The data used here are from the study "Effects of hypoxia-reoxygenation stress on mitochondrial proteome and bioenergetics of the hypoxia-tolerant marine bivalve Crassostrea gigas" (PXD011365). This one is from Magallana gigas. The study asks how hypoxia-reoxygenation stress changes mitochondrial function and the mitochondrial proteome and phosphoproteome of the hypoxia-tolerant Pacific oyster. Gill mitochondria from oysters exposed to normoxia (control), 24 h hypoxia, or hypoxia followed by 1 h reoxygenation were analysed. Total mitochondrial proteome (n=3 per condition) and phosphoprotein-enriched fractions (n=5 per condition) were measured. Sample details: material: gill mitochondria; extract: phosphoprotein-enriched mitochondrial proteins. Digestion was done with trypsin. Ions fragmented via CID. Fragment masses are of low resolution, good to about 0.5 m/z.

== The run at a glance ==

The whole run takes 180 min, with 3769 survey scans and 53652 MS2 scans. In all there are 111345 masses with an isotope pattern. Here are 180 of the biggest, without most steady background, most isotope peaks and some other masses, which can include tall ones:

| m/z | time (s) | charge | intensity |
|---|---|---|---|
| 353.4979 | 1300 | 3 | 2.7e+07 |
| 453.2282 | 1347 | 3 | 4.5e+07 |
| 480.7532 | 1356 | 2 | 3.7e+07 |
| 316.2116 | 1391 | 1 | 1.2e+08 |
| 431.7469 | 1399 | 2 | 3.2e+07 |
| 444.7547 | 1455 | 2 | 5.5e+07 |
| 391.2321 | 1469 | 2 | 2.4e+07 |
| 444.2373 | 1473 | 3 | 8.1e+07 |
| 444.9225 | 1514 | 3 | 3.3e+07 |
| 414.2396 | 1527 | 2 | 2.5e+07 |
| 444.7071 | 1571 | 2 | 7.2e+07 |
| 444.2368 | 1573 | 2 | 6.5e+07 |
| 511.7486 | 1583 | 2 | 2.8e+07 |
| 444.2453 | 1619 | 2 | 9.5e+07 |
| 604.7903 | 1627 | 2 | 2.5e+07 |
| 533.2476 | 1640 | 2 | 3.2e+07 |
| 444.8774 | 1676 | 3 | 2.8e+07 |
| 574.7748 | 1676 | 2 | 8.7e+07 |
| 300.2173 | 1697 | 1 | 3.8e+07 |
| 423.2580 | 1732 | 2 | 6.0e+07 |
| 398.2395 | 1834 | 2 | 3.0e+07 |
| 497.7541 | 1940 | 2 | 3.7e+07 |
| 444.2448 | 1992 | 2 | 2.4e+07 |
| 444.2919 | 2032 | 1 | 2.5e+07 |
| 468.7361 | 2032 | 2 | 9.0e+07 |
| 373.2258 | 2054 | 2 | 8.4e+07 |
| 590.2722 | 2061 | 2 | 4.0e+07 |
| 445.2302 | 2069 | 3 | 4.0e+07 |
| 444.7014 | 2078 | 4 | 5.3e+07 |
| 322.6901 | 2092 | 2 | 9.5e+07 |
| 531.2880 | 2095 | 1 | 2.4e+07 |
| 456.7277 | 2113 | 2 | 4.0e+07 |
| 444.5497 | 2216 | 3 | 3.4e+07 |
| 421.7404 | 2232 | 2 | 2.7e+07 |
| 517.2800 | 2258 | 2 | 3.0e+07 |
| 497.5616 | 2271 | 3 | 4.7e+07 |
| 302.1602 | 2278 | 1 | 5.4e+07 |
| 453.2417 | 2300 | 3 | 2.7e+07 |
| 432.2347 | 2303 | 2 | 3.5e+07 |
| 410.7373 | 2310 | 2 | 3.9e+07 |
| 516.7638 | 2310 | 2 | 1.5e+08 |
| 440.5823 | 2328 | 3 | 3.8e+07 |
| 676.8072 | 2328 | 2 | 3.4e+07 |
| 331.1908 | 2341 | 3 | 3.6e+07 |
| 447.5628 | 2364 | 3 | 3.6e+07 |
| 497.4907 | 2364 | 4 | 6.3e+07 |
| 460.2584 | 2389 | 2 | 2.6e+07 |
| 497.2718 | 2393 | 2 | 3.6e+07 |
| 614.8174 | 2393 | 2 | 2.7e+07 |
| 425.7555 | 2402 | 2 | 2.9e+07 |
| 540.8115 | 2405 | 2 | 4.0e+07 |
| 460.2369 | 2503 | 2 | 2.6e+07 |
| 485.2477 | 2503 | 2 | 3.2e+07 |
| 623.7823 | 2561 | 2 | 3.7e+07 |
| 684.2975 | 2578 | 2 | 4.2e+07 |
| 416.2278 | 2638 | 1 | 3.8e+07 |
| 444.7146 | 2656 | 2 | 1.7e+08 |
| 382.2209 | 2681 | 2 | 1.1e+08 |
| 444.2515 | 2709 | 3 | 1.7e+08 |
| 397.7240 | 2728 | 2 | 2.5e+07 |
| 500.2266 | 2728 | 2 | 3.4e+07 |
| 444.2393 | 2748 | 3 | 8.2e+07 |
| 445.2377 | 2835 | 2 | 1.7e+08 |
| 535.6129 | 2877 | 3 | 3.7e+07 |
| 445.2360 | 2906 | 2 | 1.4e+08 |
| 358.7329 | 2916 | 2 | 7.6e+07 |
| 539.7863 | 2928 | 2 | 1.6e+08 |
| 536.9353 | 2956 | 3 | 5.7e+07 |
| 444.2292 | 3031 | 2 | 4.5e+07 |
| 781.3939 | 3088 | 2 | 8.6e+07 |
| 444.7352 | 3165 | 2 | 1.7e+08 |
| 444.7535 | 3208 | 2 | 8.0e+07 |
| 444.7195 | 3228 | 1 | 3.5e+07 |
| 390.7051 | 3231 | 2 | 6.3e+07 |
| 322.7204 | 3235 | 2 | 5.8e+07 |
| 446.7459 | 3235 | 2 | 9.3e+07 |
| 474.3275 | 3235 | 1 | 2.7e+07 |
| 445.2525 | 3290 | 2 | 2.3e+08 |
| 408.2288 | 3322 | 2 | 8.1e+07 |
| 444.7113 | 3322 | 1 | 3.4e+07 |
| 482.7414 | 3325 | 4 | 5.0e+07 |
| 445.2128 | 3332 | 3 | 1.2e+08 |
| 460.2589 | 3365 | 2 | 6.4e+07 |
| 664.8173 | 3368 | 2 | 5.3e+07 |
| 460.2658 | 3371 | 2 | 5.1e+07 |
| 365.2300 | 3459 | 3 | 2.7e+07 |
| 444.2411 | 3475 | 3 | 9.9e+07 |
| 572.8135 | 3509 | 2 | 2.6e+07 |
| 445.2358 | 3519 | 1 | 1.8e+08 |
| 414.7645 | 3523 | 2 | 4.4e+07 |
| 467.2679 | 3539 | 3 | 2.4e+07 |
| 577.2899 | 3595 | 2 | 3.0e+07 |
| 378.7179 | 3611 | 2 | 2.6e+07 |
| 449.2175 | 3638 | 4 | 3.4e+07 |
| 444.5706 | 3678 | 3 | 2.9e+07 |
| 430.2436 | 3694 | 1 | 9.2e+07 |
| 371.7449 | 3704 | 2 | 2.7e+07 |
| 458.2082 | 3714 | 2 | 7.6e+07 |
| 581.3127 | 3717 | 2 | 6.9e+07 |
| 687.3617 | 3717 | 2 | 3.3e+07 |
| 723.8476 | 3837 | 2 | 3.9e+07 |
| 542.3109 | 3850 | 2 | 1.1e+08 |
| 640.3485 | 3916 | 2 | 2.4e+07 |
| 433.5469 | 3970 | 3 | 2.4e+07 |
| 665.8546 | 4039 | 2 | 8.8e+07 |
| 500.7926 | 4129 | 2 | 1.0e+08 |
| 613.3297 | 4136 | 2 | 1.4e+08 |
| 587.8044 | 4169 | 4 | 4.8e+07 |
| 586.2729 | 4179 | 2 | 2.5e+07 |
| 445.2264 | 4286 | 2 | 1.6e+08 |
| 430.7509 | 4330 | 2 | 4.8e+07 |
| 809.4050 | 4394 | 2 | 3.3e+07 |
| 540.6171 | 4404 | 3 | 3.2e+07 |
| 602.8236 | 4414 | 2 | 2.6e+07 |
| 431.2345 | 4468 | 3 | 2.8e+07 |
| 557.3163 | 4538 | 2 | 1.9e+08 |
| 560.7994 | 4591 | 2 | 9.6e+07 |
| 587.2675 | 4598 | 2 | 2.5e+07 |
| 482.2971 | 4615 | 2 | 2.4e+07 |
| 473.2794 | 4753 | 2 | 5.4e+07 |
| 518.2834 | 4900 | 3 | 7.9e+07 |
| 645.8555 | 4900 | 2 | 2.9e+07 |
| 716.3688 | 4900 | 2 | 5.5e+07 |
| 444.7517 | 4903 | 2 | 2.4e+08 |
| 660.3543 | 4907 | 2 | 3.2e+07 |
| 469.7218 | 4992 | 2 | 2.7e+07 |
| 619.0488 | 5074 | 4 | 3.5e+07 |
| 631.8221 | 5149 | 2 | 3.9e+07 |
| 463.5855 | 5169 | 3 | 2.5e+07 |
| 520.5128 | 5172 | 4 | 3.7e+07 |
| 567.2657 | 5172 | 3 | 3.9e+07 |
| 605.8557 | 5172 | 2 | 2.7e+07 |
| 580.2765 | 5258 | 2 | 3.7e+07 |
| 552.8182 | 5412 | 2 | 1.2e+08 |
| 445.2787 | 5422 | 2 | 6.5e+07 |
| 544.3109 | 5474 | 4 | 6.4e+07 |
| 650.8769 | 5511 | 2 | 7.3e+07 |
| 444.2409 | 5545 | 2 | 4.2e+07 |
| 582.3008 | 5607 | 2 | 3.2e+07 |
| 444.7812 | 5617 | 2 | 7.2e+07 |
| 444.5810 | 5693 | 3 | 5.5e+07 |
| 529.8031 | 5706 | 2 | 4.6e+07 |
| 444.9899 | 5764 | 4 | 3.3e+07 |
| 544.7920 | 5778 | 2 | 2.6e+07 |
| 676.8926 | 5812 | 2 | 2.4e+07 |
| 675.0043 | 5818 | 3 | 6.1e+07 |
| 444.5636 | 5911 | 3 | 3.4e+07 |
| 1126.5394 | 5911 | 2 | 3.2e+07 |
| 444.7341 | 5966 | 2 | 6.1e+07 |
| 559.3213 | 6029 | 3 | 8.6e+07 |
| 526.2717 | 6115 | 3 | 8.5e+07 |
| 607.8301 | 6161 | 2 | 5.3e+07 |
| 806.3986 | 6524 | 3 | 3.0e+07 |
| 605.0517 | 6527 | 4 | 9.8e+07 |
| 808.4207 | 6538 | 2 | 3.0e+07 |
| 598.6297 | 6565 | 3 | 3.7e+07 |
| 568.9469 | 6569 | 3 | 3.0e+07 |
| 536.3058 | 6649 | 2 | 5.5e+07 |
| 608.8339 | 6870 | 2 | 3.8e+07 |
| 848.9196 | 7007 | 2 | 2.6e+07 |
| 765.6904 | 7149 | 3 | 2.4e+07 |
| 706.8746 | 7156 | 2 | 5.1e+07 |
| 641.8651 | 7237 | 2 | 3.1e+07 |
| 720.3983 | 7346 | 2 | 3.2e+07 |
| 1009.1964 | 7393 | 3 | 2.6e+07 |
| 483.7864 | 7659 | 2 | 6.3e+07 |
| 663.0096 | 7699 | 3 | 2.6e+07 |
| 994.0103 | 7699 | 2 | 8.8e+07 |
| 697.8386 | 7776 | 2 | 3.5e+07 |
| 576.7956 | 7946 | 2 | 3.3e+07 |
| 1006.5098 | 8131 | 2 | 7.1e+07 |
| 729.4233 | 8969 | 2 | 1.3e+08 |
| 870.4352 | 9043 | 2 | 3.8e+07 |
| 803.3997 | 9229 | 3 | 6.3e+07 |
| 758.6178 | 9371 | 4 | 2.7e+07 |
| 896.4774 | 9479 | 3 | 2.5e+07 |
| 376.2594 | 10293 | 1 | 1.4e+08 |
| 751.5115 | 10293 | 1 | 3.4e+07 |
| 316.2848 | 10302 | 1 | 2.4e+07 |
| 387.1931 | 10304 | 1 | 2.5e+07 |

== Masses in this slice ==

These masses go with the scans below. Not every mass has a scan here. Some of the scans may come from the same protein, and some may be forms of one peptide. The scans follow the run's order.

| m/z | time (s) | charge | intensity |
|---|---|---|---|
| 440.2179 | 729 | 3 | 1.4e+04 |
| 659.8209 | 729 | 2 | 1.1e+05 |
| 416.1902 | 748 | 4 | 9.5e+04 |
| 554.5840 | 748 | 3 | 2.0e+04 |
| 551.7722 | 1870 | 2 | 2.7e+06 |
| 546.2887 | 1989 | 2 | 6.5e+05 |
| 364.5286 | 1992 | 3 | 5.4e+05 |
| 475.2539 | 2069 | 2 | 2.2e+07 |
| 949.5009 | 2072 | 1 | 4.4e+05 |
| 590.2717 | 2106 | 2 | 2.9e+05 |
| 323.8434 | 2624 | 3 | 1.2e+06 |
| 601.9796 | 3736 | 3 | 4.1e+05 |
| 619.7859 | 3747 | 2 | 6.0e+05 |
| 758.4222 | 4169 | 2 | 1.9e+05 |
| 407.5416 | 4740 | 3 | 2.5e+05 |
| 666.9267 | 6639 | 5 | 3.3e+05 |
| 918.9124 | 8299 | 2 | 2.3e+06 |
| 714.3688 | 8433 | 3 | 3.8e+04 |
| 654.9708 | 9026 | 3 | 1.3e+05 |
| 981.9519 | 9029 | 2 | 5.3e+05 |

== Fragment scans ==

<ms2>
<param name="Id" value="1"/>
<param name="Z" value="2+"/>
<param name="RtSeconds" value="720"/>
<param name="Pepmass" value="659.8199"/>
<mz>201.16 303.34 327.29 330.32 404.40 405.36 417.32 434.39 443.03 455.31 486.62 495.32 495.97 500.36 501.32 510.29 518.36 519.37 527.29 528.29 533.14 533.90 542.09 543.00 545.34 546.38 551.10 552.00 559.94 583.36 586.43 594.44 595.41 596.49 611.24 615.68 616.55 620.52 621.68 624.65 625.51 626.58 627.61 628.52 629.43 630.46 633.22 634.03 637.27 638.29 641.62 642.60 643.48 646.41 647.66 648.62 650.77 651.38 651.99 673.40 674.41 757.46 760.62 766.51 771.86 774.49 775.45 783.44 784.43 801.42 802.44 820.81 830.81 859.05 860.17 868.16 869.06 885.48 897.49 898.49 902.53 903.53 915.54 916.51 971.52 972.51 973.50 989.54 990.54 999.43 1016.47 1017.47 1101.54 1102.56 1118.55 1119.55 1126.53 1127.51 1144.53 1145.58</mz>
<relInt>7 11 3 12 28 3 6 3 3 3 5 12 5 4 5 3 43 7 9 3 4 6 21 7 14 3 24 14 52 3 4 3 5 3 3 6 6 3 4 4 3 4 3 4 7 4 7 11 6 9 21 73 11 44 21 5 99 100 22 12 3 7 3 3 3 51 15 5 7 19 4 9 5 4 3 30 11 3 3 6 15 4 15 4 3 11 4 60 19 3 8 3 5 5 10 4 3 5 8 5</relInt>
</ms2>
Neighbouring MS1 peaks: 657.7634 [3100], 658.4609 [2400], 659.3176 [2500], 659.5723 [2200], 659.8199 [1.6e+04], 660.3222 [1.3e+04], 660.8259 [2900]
Peptide call: SLESQQQNTQR
Est. probability: 99%
Source protein: 60S ribosomal protein L13 (CGI_10022234, K1Q6G5, Magallana gigas)
Peak assignments: 303.34 = y2, 404.40 = y3, 518.36 = y4, 646.41 = y5, 774.49 = y6, 902.53 = y7, 989.54 = y8, 495.32 = y8²⁺, 1118.55 = y9, 559.94 = y9²⁺, 201.16 = b2, 330.32 = b3, 417.32 = b4, 545.34 = b5, 673.40 = b6, 801.42 = b7, 915.54 = b8, 1016.47 = b9, 1144.53 = b10, 500.36 = y4-H2O, 501.32 = y4-NH3, 629.43 = y5-NH3, 757.46 = y6-NH3, 885.48 = y7-NH3, 971.52 = y8-H2O, 972.51 = y8-NH3, 1101.54 = y9-NH3, 527.29 = b5-H2O, 783.44 = b7-H2O, 784.43 = b7-NH3, 897.49 = b8-H2O, 898.49 = b8-NH3, 999.43 = b9-NH3, 1126.53 = b10-H2O, 1127.51 = b10-NH3, 650.77 = precursor-H2O²⁺, 405.36 = y3 iso1, 519.37 = y4 iso1, 546.38 = b5 iso1, 674.41 = b6 iso1, 775.45 = y6 iso1, 802.44 = b7 iso1, 903.53 = y7 iso1, 916.51 = b8 iso1, 973.50 = y8-NH3 iso1, 990.54 = y8 iso1, 1017.47 = b9 iso1, 1119.55 = y9 iso1, 1145.58 = b10 iso1

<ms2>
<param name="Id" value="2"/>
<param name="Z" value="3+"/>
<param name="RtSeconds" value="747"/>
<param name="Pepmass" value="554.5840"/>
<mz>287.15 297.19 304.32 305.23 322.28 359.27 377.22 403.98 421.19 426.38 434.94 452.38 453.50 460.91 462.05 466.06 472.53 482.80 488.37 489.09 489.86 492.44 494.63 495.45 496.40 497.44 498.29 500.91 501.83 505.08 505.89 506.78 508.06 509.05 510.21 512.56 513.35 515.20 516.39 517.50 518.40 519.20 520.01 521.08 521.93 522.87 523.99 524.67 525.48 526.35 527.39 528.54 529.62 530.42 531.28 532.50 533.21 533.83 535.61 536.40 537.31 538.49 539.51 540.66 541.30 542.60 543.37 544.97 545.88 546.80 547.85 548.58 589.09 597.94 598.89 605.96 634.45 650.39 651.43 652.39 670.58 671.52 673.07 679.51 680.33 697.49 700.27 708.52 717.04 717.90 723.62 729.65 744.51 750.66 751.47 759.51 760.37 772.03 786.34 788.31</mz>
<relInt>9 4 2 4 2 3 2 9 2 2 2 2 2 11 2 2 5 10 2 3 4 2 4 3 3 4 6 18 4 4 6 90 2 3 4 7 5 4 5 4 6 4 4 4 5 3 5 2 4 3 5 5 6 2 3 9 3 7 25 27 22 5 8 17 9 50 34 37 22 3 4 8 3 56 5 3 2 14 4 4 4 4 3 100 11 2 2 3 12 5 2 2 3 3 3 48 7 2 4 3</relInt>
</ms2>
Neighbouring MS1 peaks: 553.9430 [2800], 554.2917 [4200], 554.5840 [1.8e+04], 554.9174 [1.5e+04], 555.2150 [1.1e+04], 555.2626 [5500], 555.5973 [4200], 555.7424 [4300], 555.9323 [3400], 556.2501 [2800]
Peptide call: GSC(cam)YNC(cam)NRPGHIAR
Est. probability: 99%
Source protein: CCHC-type domain-containing protein (A0A8W8M8M9, Magallana gigas)
Peak assignments: 359.27 = y3, 650.39 = y6, 403.98 = y7²⁺, 460.91 = y8²⁺, 540.66 = y9²⁺, 597.94 = y10²⁺, 679.51 = y11²⁺, 759.51 = y12²⁺, 287.15 = b3-H2O, 506.78 = b8²⁺ or y12³⁺, 548.58 = precursor-H2O³⁺, 651.43 = y6 iso1

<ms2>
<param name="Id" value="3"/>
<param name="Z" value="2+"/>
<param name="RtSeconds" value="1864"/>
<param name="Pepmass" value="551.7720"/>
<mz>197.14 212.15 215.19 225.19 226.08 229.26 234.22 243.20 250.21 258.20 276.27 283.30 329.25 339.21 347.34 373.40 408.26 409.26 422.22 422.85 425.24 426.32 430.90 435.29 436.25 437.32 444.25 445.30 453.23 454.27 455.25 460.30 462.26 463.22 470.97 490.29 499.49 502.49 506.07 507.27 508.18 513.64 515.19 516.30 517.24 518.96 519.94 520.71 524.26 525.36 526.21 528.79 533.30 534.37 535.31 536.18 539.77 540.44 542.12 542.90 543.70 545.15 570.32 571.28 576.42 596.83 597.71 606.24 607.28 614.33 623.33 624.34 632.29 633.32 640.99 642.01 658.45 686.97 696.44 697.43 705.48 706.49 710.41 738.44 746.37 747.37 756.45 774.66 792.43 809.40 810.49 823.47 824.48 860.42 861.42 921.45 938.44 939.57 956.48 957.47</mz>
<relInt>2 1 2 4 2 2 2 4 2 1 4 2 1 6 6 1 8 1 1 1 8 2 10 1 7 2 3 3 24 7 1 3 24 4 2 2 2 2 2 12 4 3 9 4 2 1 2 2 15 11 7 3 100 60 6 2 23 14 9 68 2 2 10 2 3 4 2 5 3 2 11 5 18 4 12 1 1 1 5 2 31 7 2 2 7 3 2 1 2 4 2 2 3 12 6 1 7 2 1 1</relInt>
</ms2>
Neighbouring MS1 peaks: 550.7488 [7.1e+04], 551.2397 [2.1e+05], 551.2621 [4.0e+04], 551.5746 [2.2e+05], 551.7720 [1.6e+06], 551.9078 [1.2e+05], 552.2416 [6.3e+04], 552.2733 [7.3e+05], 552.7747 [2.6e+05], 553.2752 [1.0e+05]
Peptide call: ELNNVADAEK
Est. probability: 99%
Source protein: Protein disulfide-isomerase (A0A8W8I1E8, Magallana gigas)
Peak assignments: 276.27 = y2, 347.34 = y3, 462.26 = y4, 533.30 = y5, 632.29 = y6, 746.37 = y7, 860.42 = y8, 430.90 = y8²⁺, 243.20 = b2, 570.32 = b5, 444.25 = y4-H2O, 445.30 = y4-NH3, 515.19 = y5-H2O, 225.19 = b2-H2O, 339.21 = b3-H2O, 453.23 = b4-H2O, 623.33 = b6-H2O, 738.44 = b7-H2O, 809.40 = b8-H2O, 938.44 = b9-H2O, 542.90 = precursor-H2O²⁺, 463.22 = y4 iso1, 571.28 = b5 iso1, 633.32 = y6 iso1, 747.37 = y7 iso1, 861.42 = y8 iso1, 939.57 = b9-H2O iso1

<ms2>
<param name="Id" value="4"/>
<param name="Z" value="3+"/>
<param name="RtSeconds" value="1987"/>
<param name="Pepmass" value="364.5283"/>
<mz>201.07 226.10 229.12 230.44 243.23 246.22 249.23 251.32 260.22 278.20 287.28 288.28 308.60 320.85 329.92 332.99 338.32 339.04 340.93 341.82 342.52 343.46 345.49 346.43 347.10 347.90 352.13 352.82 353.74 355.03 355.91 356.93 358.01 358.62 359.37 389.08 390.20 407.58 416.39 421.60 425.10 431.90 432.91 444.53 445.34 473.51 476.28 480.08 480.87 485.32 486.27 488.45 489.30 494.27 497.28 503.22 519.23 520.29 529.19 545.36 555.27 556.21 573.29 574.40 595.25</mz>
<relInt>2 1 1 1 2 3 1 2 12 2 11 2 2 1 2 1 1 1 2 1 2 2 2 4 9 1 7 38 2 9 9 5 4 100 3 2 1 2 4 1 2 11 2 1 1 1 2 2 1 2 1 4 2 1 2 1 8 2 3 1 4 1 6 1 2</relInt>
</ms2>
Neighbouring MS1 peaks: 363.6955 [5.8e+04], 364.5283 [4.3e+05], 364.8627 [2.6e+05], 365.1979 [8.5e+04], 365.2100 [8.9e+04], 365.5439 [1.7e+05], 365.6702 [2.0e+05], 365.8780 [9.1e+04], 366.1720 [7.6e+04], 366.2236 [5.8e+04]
Peptide call: NKFEPSELK
Est. probability: 99%
Source protein: Protein disulfide-isomerase (A0A8W8I1E8, Magallana gigas)
Peak assignments: 573.29 = y5, 287.28 = y5²⁺, 519.23 = b4, 308.60 = b5²⁺, 260.22 = y2 or b4²⁺, 358.62 = precursor-H2O³⁺, 520.29 = b4 iso1, 574.40 = y5 iso1

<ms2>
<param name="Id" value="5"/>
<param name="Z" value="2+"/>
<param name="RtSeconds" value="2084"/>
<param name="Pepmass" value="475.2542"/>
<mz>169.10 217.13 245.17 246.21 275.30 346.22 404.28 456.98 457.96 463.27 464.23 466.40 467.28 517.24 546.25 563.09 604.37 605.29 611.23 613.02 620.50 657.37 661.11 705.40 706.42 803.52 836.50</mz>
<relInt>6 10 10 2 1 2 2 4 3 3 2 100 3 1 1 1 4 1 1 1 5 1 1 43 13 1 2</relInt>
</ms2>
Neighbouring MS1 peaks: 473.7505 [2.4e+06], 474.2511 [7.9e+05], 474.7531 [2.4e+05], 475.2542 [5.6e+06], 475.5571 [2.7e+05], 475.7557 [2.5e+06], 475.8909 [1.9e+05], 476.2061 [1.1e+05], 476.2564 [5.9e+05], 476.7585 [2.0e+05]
Peptide call: IMTSIEQK
Est. probability: 99%
Source protein: 14-3-3 protein epsilon (CGI_10024268, K1R5F2, Magallana gigas)
Peak assignments: 404.28 = y3, 604.37 = y5, 705.40 = y6, 245.17 = b2, 346.22 = b3, 657.37 = b6-H2O, 217.13 = a2, 466.40 = precursor-H2O²⁺, 605.29 = y5 iso1, 706.42 = y6 iso1

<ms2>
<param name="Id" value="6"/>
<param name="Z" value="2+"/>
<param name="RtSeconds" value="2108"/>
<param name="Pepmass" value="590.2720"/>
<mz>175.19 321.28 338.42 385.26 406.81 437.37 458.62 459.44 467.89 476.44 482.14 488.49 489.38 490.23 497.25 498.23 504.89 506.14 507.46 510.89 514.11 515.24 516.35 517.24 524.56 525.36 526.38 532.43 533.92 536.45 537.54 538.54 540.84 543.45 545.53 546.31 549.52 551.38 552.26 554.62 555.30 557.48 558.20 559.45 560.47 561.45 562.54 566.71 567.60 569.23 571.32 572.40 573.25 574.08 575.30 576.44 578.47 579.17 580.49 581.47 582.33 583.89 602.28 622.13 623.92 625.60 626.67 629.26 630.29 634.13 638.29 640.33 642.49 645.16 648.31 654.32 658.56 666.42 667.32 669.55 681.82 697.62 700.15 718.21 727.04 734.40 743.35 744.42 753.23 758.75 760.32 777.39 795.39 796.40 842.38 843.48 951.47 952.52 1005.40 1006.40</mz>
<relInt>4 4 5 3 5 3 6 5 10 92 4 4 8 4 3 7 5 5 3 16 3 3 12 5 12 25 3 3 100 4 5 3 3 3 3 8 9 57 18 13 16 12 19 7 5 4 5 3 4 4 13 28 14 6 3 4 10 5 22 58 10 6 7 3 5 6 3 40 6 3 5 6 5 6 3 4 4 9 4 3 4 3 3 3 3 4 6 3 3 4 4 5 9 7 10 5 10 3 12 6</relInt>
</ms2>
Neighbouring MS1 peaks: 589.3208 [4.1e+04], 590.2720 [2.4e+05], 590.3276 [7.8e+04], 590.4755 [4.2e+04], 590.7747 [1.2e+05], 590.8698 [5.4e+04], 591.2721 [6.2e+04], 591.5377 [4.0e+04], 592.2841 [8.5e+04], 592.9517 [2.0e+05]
Peptide call: (ac)-ADREDNVYR
Est. probability: 99%
Source protein: 14-3-3 protein epsilon (CGI_10024268, K1R5F2, Magallana gigas)
Peak assignments: 175.19 = y1, 437.37 = y3, 551.38 = y4, 666.42 = y5, 795.39 = y6, 951.47 = y7, 476.44 = y7²⁺, 533.92 = y8²⁺, 385.26 = b3, 629.26 = b5, 743.35 = b6, 842.38 = b7, 1005.40 = b8, 648.31 = y5-H2O, 777.39 = y6-H2O, 497.25 = b4-NH3, 581.47 = precursor-H2O²⁺, 552.26 = y4 iso1, 630.29 = b5 iso1, 667.32 = y5 iso1, 744.42 = b6 iso1, 843.48 = b7 iso1, 952.52 = y7 iso1, 1006.40 = b8 iso1

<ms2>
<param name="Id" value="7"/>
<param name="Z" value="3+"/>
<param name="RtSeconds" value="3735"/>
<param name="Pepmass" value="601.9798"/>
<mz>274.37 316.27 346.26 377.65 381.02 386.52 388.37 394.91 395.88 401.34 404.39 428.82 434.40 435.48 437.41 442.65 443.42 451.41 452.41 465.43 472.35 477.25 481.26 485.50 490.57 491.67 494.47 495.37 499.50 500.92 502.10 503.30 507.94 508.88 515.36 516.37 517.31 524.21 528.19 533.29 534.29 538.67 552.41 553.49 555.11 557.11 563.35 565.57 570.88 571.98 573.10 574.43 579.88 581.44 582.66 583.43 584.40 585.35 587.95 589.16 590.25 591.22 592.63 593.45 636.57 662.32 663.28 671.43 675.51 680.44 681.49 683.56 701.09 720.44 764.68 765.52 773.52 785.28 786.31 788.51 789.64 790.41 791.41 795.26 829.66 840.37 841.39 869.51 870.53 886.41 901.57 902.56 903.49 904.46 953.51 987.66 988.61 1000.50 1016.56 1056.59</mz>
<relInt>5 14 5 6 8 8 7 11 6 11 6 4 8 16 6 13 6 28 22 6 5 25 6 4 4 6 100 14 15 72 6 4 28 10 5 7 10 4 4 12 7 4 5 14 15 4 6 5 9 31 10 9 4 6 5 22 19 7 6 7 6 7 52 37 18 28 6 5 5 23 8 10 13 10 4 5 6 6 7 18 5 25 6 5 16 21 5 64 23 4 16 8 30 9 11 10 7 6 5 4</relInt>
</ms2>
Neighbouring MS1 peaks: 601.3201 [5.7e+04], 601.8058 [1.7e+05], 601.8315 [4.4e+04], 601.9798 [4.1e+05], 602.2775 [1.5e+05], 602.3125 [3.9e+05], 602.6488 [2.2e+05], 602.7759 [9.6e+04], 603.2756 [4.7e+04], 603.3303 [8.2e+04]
Peptide call: FRENQLILQEEQEK
Est. probability: 99%
Source protein: Mitochondrial import inner membrane translocase subunit TIM50 (A0A8W8HPD4, Magallana gigas)
Peak assignments: 533.29 = y4, 662.32 = y5, 790.41 = y6, 903.49 = y7, 1016.56 = y8, 675.51 = b5, 788.51 = b6, 394.91 = b6²⁺, 901.57 = b7, 451.41 = b7²⁺, 507.94 = b8²⁺, 571.98 = b9²⁺, 636.57 = b10²⁺, 701.09 = b11²⁺, 829.66 = b13²⁺, 663.28 = y5 iso1, 789.64 = b6 iso1, 791.41 = y6 iso1, 902.56 = b7 iso1, 904.46 = y7 iso1

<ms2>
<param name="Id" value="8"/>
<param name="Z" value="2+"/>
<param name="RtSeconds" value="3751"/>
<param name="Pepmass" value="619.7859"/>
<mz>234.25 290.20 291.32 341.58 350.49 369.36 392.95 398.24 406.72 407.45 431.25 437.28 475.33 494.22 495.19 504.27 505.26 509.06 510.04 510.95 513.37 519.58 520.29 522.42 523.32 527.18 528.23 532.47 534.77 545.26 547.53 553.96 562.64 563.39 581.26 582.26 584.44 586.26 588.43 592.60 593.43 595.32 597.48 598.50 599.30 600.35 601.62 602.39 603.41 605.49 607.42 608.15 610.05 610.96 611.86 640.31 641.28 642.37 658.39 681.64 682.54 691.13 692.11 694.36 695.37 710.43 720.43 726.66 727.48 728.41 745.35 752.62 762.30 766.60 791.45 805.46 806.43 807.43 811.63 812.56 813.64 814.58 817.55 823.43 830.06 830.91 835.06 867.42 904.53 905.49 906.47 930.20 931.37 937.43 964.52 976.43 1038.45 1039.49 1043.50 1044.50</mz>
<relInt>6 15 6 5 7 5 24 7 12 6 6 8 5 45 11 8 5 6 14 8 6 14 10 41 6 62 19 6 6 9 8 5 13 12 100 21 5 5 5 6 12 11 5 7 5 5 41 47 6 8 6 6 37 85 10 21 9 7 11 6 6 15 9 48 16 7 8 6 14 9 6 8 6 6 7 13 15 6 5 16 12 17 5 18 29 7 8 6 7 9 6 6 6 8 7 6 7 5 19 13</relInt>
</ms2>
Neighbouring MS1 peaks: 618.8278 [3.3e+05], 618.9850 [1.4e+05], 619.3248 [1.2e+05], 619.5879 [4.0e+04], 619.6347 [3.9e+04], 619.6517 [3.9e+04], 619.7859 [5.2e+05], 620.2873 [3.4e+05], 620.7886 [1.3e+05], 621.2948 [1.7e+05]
Peptide call: EATNELSGFDR
Est. probability: 99%
Source protein: Protein disulfide-isomerase (A0A8W8I1E8, Magallana gigas)
Peak assignments: 290.20 = y2, 437.28 = y3, 494.22 = y4, 581.26 = y5, 694.36 = y6, 823.43 = y7, 937.43 = y8, 1038.45 = y9, 545.26 = b5, 658.39 = b6, 745.35 = b7, 398.24 = b4-H2O, 527.18 = b5-H2O, 640.31 = b6-H2O, 931.37 = b9-H2O, 610.96 = precursor-H2O²⁺, 495.19 = y4 iso1, 582.26 = y5 iso1, 695.37 = y6 iso1, 1039.49 = y9 iso1

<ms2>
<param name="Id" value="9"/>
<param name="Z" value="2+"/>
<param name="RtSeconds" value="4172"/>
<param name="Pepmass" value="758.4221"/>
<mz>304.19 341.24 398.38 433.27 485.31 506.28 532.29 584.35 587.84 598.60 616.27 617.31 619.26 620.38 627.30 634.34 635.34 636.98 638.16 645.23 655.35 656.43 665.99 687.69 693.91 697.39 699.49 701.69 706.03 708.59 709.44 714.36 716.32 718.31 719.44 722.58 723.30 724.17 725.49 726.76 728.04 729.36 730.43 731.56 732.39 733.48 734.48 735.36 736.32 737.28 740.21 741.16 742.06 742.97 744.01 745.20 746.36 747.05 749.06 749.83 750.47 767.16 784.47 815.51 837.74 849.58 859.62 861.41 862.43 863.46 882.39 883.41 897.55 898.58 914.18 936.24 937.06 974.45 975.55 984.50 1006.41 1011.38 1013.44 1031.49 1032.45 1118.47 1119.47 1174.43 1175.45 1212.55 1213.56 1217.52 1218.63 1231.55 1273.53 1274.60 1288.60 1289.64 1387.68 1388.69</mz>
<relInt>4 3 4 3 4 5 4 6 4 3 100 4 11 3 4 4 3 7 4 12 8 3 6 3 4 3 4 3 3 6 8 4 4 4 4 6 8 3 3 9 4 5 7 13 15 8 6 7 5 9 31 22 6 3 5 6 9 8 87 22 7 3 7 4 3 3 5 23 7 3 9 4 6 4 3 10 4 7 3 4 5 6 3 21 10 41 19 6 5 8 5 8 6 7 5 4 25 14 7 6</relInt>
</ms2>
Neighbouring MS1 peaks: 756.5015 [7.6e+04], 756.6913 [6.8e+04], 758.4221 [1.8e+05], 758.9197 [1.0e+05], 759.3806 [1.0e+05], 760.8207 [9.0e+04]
Peptide call: KVAVSGIELSVEER
Est. probability: 99%
Source protein: 14-3-3 protein epsilon (CGI_10024268, K1R5F2, Magallana gigas)
Peak assignments: 304.19 = y2, 433.27 = y3, 532.29 = y4, 619.26 = y5, 732.39 = y6, 861.41 = y7, 974.45 = y8, 1031.49 = y9, 1118.47 = y10, 1217.52 = y11, 1288.60 = y12, 645.23 = y12²⁺, 1387.68 = y13, 485.31 = b5, 655.35 = b7, 784.47 = b8, 897.55 = b9, 984.50 = b10, 1212.55 = b12, 714.36 = y6-H2O, 1013.44 = y9-H2O, 749.06 = precursor-H2O²⁺, 620.38 = y5 iso1, 656.43 = b7 iso1, 733.48 = y6 iso1, 862.43 = y7 iso1, 975.55 = y8 iso1, 1032.45 = y9 iso1, 1119.47 = y10 iso1, 1213.56 = b12 iso1, 1218.63 = y11 iso1, 1289.64 = y12 iso1, 1388.69 = y13 iso1

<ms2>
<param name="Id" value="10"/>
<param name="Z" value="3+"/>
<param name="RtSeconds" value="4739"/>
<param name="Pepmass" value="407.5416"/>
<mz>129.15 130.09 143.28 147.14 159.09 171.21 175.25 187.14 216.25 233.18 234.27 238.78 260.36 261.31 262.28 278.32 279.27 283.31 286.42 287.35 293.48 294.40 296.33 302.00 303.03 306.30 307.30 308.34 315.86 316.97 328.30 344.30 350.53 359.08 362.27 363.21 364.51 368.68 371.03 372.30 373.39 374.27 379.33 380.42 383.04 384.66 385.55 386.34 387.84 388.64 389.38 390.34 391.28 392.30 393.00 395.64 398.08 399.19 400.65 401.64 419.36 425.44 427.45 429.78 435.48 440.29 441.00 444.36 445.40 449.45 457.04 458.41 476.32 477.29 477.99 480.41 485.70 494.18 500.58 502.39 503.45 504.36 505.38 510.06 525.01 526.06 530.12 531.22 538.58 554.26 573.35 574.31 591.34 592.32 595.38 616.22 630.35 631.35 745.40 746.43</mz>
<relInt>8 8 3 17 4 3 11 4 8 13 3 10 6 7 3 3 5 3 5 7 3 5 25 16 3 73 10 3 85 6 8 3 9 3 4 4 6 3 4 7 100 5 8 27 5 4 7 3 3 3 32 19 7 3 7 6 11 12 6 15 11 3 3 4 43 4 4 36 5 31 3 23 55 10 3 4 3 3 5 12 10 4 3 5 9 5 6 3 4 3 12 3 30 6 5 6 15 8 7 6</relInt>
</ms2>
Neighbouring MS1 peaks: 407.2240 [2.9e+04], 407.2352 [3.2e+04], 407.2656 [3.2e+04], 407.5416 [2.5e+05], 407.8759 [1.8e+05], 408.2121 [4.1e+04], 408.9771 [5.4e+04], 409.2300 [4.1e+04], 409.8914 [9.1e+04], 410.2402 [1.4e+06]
Peptide call: SKEVWDGLMR
Est. probability: 99%
Source protein: TROVE domain-containing protein (A0A8W8IDA9, Magallana gigas)
Peak assignments: 175.25 = y1, 306.30 = y2, 419.36 = y3, 476.32 = y4, 238.78 = y4²⁺, 591.34 = y5, 296.33 = y5²⁺, 389.38 = y6²⁺, 216.25 = b2, 444.36 = b4, 630.35 = b5, 315.86 = b5²⁺, 745.40 = b6, 373.39 = b6²⁺, 573.35 = y5-H2O, 380.42 = y6-H2O²⁺, 328.30 = b3-NH3, 449.45 = b8-H2O²⁺, 458.41 = b8²⁺ or y4-H2O, 445.40 = b4 iso1, 477.29 = y4 iso1, 574.31 = y5-H2O iso1, 592.32 = y5 iso1, 631.35 = b5 iso1

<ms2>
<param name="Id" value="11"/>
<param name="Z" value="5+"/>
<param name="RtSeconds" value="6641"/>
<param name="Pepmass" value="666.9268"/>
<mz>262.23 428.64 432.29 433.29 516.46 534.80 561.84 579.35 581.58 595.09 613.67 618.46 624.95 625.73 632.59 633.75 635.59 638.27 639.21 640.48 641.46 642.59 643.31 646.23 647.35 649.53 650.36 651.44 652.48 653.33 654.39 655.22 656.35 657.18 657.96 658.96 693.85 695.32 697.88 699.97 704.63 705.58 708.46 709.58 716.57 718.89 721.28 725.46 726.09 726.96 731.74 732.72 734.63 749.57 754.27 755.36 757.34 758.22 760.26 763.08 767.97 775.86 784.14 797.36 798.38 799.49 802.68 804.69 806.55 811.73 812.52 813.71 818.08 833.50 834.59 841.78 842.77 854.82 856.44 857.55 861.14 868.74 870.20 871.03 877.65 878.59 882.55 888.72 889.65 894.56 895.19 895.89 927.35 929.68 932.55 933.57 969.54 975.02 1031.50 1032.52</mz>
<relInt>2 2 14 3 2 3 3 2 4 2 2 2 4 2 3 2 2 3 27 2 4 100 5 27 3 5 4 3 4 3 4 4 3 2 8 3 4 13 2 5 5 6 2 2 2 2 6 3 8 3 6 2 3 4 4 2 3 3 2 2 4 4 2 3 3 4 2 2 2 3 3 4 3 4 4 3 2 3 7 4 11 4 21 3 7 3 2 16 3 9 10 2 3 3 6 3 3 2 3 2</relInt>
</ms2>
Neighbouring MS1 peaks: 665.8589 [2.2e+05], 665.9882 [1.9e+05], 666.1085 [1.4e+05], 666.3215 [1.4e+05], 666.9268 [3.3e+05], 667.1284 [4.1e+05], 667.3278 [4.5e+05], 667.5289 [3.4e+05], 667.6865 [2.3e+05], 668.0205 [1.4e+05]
Peptide call: none found

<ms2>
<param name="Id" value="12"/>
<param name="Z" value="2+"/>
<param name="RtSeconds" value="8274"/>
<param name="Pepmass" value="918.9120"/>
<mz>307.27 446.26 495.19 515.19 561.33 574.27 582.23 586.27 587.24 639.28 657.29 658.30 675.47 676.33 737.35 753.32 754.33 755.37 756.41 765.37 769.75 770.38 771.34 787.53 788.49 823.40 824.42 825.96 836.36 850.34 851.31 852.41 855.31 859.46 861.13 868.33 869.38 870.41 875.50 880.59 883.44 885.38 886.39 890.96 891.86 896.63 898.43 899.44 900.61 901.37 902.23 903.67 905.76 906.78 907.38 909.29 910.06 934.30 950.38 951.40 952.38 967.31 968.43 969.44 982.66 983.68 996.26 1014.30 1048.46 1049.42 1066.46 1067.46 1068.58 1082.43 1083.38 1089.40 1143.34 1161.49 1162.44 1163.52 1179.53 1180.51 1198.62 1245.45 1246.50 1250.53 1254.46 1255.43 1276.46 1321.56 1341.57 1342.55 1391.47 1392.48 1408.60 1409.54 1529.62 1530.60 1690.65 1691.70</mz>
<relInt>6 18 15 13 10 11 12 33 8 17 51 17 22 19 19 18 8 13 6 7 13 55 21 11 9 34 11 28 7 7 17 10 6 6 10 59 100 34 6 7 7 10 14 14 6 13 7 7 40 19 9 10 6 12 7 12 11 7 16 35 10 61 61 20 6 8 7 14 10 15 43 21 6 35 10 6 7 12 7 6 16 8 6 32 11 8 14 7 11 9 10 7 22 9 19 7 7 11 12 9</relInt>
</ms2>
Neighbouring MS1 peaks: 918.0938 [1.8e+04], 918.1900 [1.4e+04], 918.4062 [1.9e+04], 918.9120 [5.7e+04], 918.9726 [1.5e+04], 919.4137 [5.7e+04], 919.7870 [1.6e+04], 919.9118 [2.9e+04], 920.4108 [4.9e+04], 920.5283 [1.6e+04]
Peptide call: SVLEYYMQFDDPMAK
Est. probability: 99%
Source protein: Mitochondrial import inner membrane translocase subunit TIM50 (A0A8W8HPD4, Magallana gigas)
Peak assignments: 446.26 = y4, 561.33 = y5, 676.33 = y6, 823.40 = y7, 951.40 = y8, 1082.43 = y9, 1245.45 = y10, 1408.60 = y11, 825.96 = y13²⁺, 875.50 = y14²⁺, 755.37 = b6, 886.39 = b7, 1161.49 = b9, 1276.46 = b10, 1690.65 = b14, 934.30 = y8-NH3, 574.27 = b5-H2O, 737.35 = b6-H2O, 868.33 = b7-H2O, 1391.47 = b11 or y11-NH3, 756.41 = b6 iso1, 824.42 = y7 iso1, 952.38 = y8 iso1, 1083.38 = y9 iso1, 1162.44 = b9 iso1, 1246.50 = y10 iso1, 1409.54 = y11 iso1, 1691.70 = b14 iso1

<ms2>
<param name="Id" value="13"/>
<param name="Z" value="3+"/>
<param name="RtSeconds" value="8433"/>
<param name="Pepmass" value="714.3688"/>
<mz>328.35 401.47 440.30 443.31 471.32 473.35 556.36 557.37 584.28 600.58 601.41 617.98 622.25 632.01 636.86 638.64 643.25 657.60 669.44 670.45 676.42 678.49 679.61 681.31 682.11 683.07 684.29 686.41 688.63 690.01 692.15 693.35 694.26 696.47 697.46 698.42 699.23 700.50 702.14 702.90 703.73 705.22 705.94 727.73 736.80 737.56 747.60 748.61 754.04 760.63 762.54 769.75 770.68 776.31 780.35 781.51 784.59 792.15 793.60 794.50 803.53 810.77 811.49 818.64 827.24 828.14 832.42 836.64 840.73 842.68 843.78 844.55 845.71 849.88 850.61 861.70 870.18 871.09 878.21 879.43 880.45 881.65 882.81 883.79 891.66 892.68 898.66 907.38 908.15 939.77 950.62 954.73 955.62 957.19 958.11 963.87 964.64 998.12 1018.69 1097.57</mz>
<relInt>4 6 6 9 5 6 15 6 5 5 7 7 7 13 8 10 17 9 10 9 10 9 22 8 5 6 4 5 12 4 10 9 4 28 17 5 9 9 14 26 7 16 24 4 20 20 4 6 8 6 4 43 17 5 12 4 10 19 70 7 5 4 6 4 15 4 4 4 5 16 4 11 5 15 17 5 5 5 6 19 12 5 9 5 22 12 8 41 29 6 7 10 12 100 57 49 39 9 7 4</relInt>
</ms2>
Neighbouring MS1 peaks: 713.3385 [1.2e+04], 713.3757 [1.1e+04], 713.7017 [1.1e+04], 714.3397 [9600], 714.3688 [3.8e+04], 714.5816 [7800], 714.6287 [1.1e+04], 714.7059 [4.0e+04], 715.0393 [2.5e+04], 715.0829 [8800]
Peptide call: DVLDILDN(deam)HLIVSATTGESK
Est. probability: 80%
Source protein: 14-3-3 protein epsilon (CGI_10024268, K1R5F2, Magallana gigas), if the peptide is right
Peak assignments: 780.35 = y8, 879.43 = y9, 679.61 = y13²⁺, 736.80 = y14²⁺, 793.60 = y15²⁺, 849.88 = y16²⁺, 907.38 = y17²⁺, 963.87 = y18²⁺, 643.25 = y18³⁺, 443.31 = b4, 556.36 = b5, 669.44 = b6, 632.01 = b11²⁺, 681.31 = b12²⁺, 954.73 = b18²⁺, 998.12 = b19²⁺, 784.59 = b7 or y15-H2O²⁺, 557.37 = b5 iso1, 781.51 = y8 iso1, 880.45 = y9 iso1

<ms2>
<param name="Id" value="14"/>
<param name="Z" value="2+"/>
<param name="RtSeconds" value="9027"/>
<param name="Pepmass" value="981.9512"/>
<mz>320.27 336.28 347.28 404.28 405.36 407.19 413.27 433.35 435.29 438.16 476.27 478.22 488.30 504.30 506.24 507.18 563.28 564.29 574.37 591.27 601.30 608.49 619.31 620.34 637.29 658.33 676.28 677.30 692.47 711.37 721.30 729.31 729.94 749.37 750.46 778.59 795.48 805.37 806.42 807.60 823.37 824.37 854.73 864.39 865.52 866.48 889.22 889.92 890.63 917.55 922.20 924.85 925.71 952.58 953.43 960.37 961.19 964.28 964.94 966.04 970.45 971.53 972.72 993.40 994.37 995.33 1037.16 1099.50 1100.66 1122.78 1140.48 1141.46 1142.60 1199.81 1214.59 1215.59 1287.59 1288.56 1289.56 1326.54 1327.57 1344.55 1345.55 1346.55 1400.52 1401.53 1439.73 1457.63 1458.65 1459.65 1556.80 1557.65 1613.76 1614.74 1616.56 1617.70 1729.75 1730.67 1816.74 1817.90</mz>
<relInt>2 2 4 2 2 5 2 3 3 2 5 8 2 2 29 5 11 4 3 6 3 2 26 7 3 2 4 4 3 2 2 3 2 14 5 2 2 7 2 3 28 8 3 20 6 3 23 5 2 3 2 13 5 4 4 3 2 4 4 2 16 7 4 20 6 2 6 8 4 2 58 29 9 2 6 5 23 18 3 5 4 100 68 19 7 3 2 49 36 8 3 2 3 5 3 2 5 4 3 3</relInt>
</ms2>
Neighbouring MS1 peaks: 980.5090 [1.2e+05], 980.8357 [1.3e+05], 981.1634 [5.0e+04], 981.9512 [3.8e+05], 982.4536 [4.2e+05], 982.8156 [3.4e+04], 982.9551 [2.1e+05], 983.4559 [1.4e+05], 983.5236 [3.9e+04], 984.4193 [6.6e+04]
Peptide call: ADYGVIGFFEDGESELSK
Est. probability: 99%
Source protein: Protein disulfide-isomerase (A0A8W8I1E8, Magallana gigas)
Peak assignments: 347.28 = y3, 476.27 = y4, 563.28 = y5, 692.47 = y6, 749.37 = y7, 864.39 = y8, 993.40 = y9, 1140.48 = y10, 1287.59 = y11, 1344.55 = y12, 1457.63 = y13, 729.31 = y13²⁺, 1556.80 = y14, 1613.76 = y15, 889.22 = y16²⁺, 407.19 = b4, 506.24 = b5, 619.31 = b6, 676.28 = b7, 823.37 = b8, 970.45 = b9, 1099.50 = b10, 1214.59 = b11, 1400.52 = b13, 1616.56 = b15, 1729.75 = b16, 1816.74 = b17, 1326.54 = y12-H2O, 1439.73 = y13-H2O, 601.30 = b6-H2O, 658.33 = b7-H2O, 805.37 = b8-H2O, 478.22 = a5, 591.27 = a6, 795.48 = a8, 507.18 = b5 iso1, 564.29 = y5 iso1, 620.34 = b6 iso1, 750.46 = y7 iso1, 806.42 = b8-H2O iso1, 824.37 = b8 iso1, 865.52 = y8 iso1, 971.53 = b9 iso1, 994.37 = y9 iso1, 1100.66 = b10 iso1, 1141.46 = y10 iso1, 1215.59 = b11 iso1, 1288.56 = y11 iso1, 1345.55 = y12 iso1, 1401.53 = b13 iso1, 1458.65 = y13 iso1, 1557.65 = y14 iso1, 1617.70 = b15 iso1, 1730.67 = b16 iso1, 1817.90 = b17 iso1

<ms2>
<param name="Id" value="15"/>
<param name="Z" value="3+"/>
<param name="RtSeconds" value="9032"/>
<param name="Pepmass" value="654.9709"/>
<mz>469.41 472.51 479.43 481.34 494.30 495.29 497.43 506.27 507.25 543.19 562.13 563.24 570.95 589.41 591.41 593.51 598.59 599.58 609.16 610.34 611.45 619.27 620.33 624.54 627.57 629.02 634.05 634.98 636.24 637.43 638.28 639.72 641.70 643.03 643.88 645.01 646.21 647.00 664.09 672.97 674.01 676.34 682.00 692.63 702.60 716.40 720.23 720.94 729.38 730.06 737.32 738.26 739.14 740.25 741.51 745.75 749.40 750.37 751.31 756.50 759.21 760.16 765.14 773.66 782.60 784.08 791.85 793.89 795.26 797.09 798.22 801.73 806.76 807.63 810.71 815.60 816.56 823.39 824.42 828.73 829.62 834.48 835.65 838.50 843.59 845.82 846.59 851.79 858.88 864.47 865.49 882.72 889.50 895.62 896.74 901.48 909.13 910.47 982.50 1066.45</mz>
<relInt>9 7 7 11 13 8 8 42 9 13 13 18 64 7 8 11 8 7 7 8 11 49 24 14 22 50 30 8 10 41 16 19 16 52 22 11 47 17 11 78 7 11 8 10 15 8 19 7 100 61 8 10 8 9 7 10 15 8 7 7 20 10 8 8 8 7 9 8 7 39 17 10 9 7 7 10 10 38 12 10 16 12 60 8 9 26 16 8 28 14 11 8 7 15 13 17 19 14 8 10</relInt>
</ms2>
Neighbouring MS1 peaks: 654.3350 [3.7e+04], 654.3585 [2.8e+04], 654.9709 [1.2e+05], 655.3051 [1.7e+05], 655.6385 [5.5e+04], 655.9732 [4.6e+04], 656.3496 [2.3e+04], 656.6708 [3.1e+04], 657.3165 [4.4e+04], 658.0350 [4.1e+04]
Same neutral mass as scan 14, at another charge and at about the same time. The peaks in common include scan 14's b5, b6, b7, b8, y5, y7, y8 and y13²⁺.
Peptide call: ADYGVIGFFEDGESELSK
Est. probability: 99%
Source protein: Protein disulfide-isomerase (A0A8W8I1E8, Magallana gigas)
Peak assignments: 563.24 = y5, 749.40 = y7, 864.47 = y8, 497.43 = y9²⁺, 570.95 = y10²⁺, 672.97 = y12²⁺, 729.38 = y13²⁺, 506.27 = b5, 619.27 = b6, 676.34 = b7, 823.39 = b8, 909.13 = b17²⁺, 507.25 = b5 iso1, 620.33 = b6 iso1, 750.37 = y7 iso1, 824.42 = b8 iso1

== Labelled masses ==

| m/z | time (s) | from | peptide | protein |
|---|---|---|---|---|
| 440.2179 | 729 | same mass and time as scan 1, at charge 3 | SLESQQQNTQR | 60S ribosomal protein L13 (K1Q6G5) |
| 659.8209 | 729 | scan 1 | SLESQQQNTQR | 60S ribosomal protein L13 (K1Q6G5) |
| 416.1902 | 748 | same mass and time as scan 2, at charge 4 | GSC(cam)YNC(cam)NRPGHIAR | CCHC-type domain-containing protein (A0A8W8M8M9) |
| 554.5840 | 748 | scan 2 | GSC(cam)YNC(cam)NRPGHIAR | CCHC-type domain-containing protein (A0A8W8M8M9) |
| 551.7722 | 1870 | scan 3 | ELNNVADAEK | Protein disulfide-isomerase (A0A8W8I1E8) |
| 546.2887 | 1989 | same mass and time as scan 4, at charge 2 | NKFEPSELK | Protein disulfide-isomerase (A0A8W8I1E8) |
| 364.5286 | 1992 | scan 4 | NKFEPSELK | Protein disulfide-isomerase (A0A8W8I1E8) |
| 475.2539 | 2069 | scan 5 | IMTSIEQK | 14-3-3 protein epsilon (K1R5F2) |
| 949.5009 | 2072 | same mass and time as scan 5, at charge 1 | IMTSIEQK | 14-3-3 protein epsilon (K1R5F2) |
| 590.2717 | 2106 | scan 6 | (ac)-ADREDNVYR | 14-3-3 protein epsilon (K1R5F2) |
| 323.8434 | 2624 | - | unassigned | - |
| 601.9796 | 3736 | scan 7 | FRENQLILQEEQEK | Mitochondrial import inner membrane translocase subunit TIM50 (A0A8W8HPD4) |
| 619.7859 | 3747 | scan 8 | EATNELSGFDR | Protein disulfide-isomerase (A0A8W8I1E8) |
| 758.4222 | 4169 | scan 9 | KVAVSGIELSVEER | 14-3-3 protein epsilon (K1R5F2) |
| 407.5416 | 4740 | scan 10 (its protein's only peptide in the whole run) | SKEVWDGLMR | TROVE domain-containing protein (A0A8W8IDA9) (rests on one peptide) |
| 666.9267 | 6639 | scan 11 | unassigned | - |
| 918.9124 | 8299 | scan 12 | SVLEYYMQFDDPMAK | Mitochondrial import inner membrane translocase subunit TIM50 (A0A8W8HPD4) |
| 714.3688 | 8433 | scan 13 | DVLDILDN(deam)HLIVSATTGESK (uncertain) | 14-3-3 protein epsilon (K1R5F2), if the peptide is right |
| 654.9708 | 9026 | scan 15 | ADYGVIGFFEDGESELSK | Protein disulfide-isomerase (A0A8W8I1E8) |
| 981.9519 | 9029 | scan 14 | ADYGVIGFFEDGESELSK | Protein disulfide-isomerase (A0A8W8I1E8) |

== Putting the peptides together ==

- Scans 3, 4, 8, 14 and 15: 4 peptides of Protein disulfide-isomerase (A0A8W8I1E8, Magallana gigas). These scans cover residues 130-139, 144-161, 204-212 and 470-480 of its 492 residues.
- Scans 5, 6 and 9: 3 peptides of 14-3-3 protein epsilon (CGI_10024268, K1R5F2, Magallana gigas). These scans cover residues 2-10, 29-42 and 62-69 of its 256 residues. Scan 13 may belong here too.
- Scans 7 and 12: 2 peptides of Mitochondrial import inner membrane translocase subunit TIM50 (A0A8W8HPD4, Magallana gigas). These scans cover residues 541-569 of its 591 residues.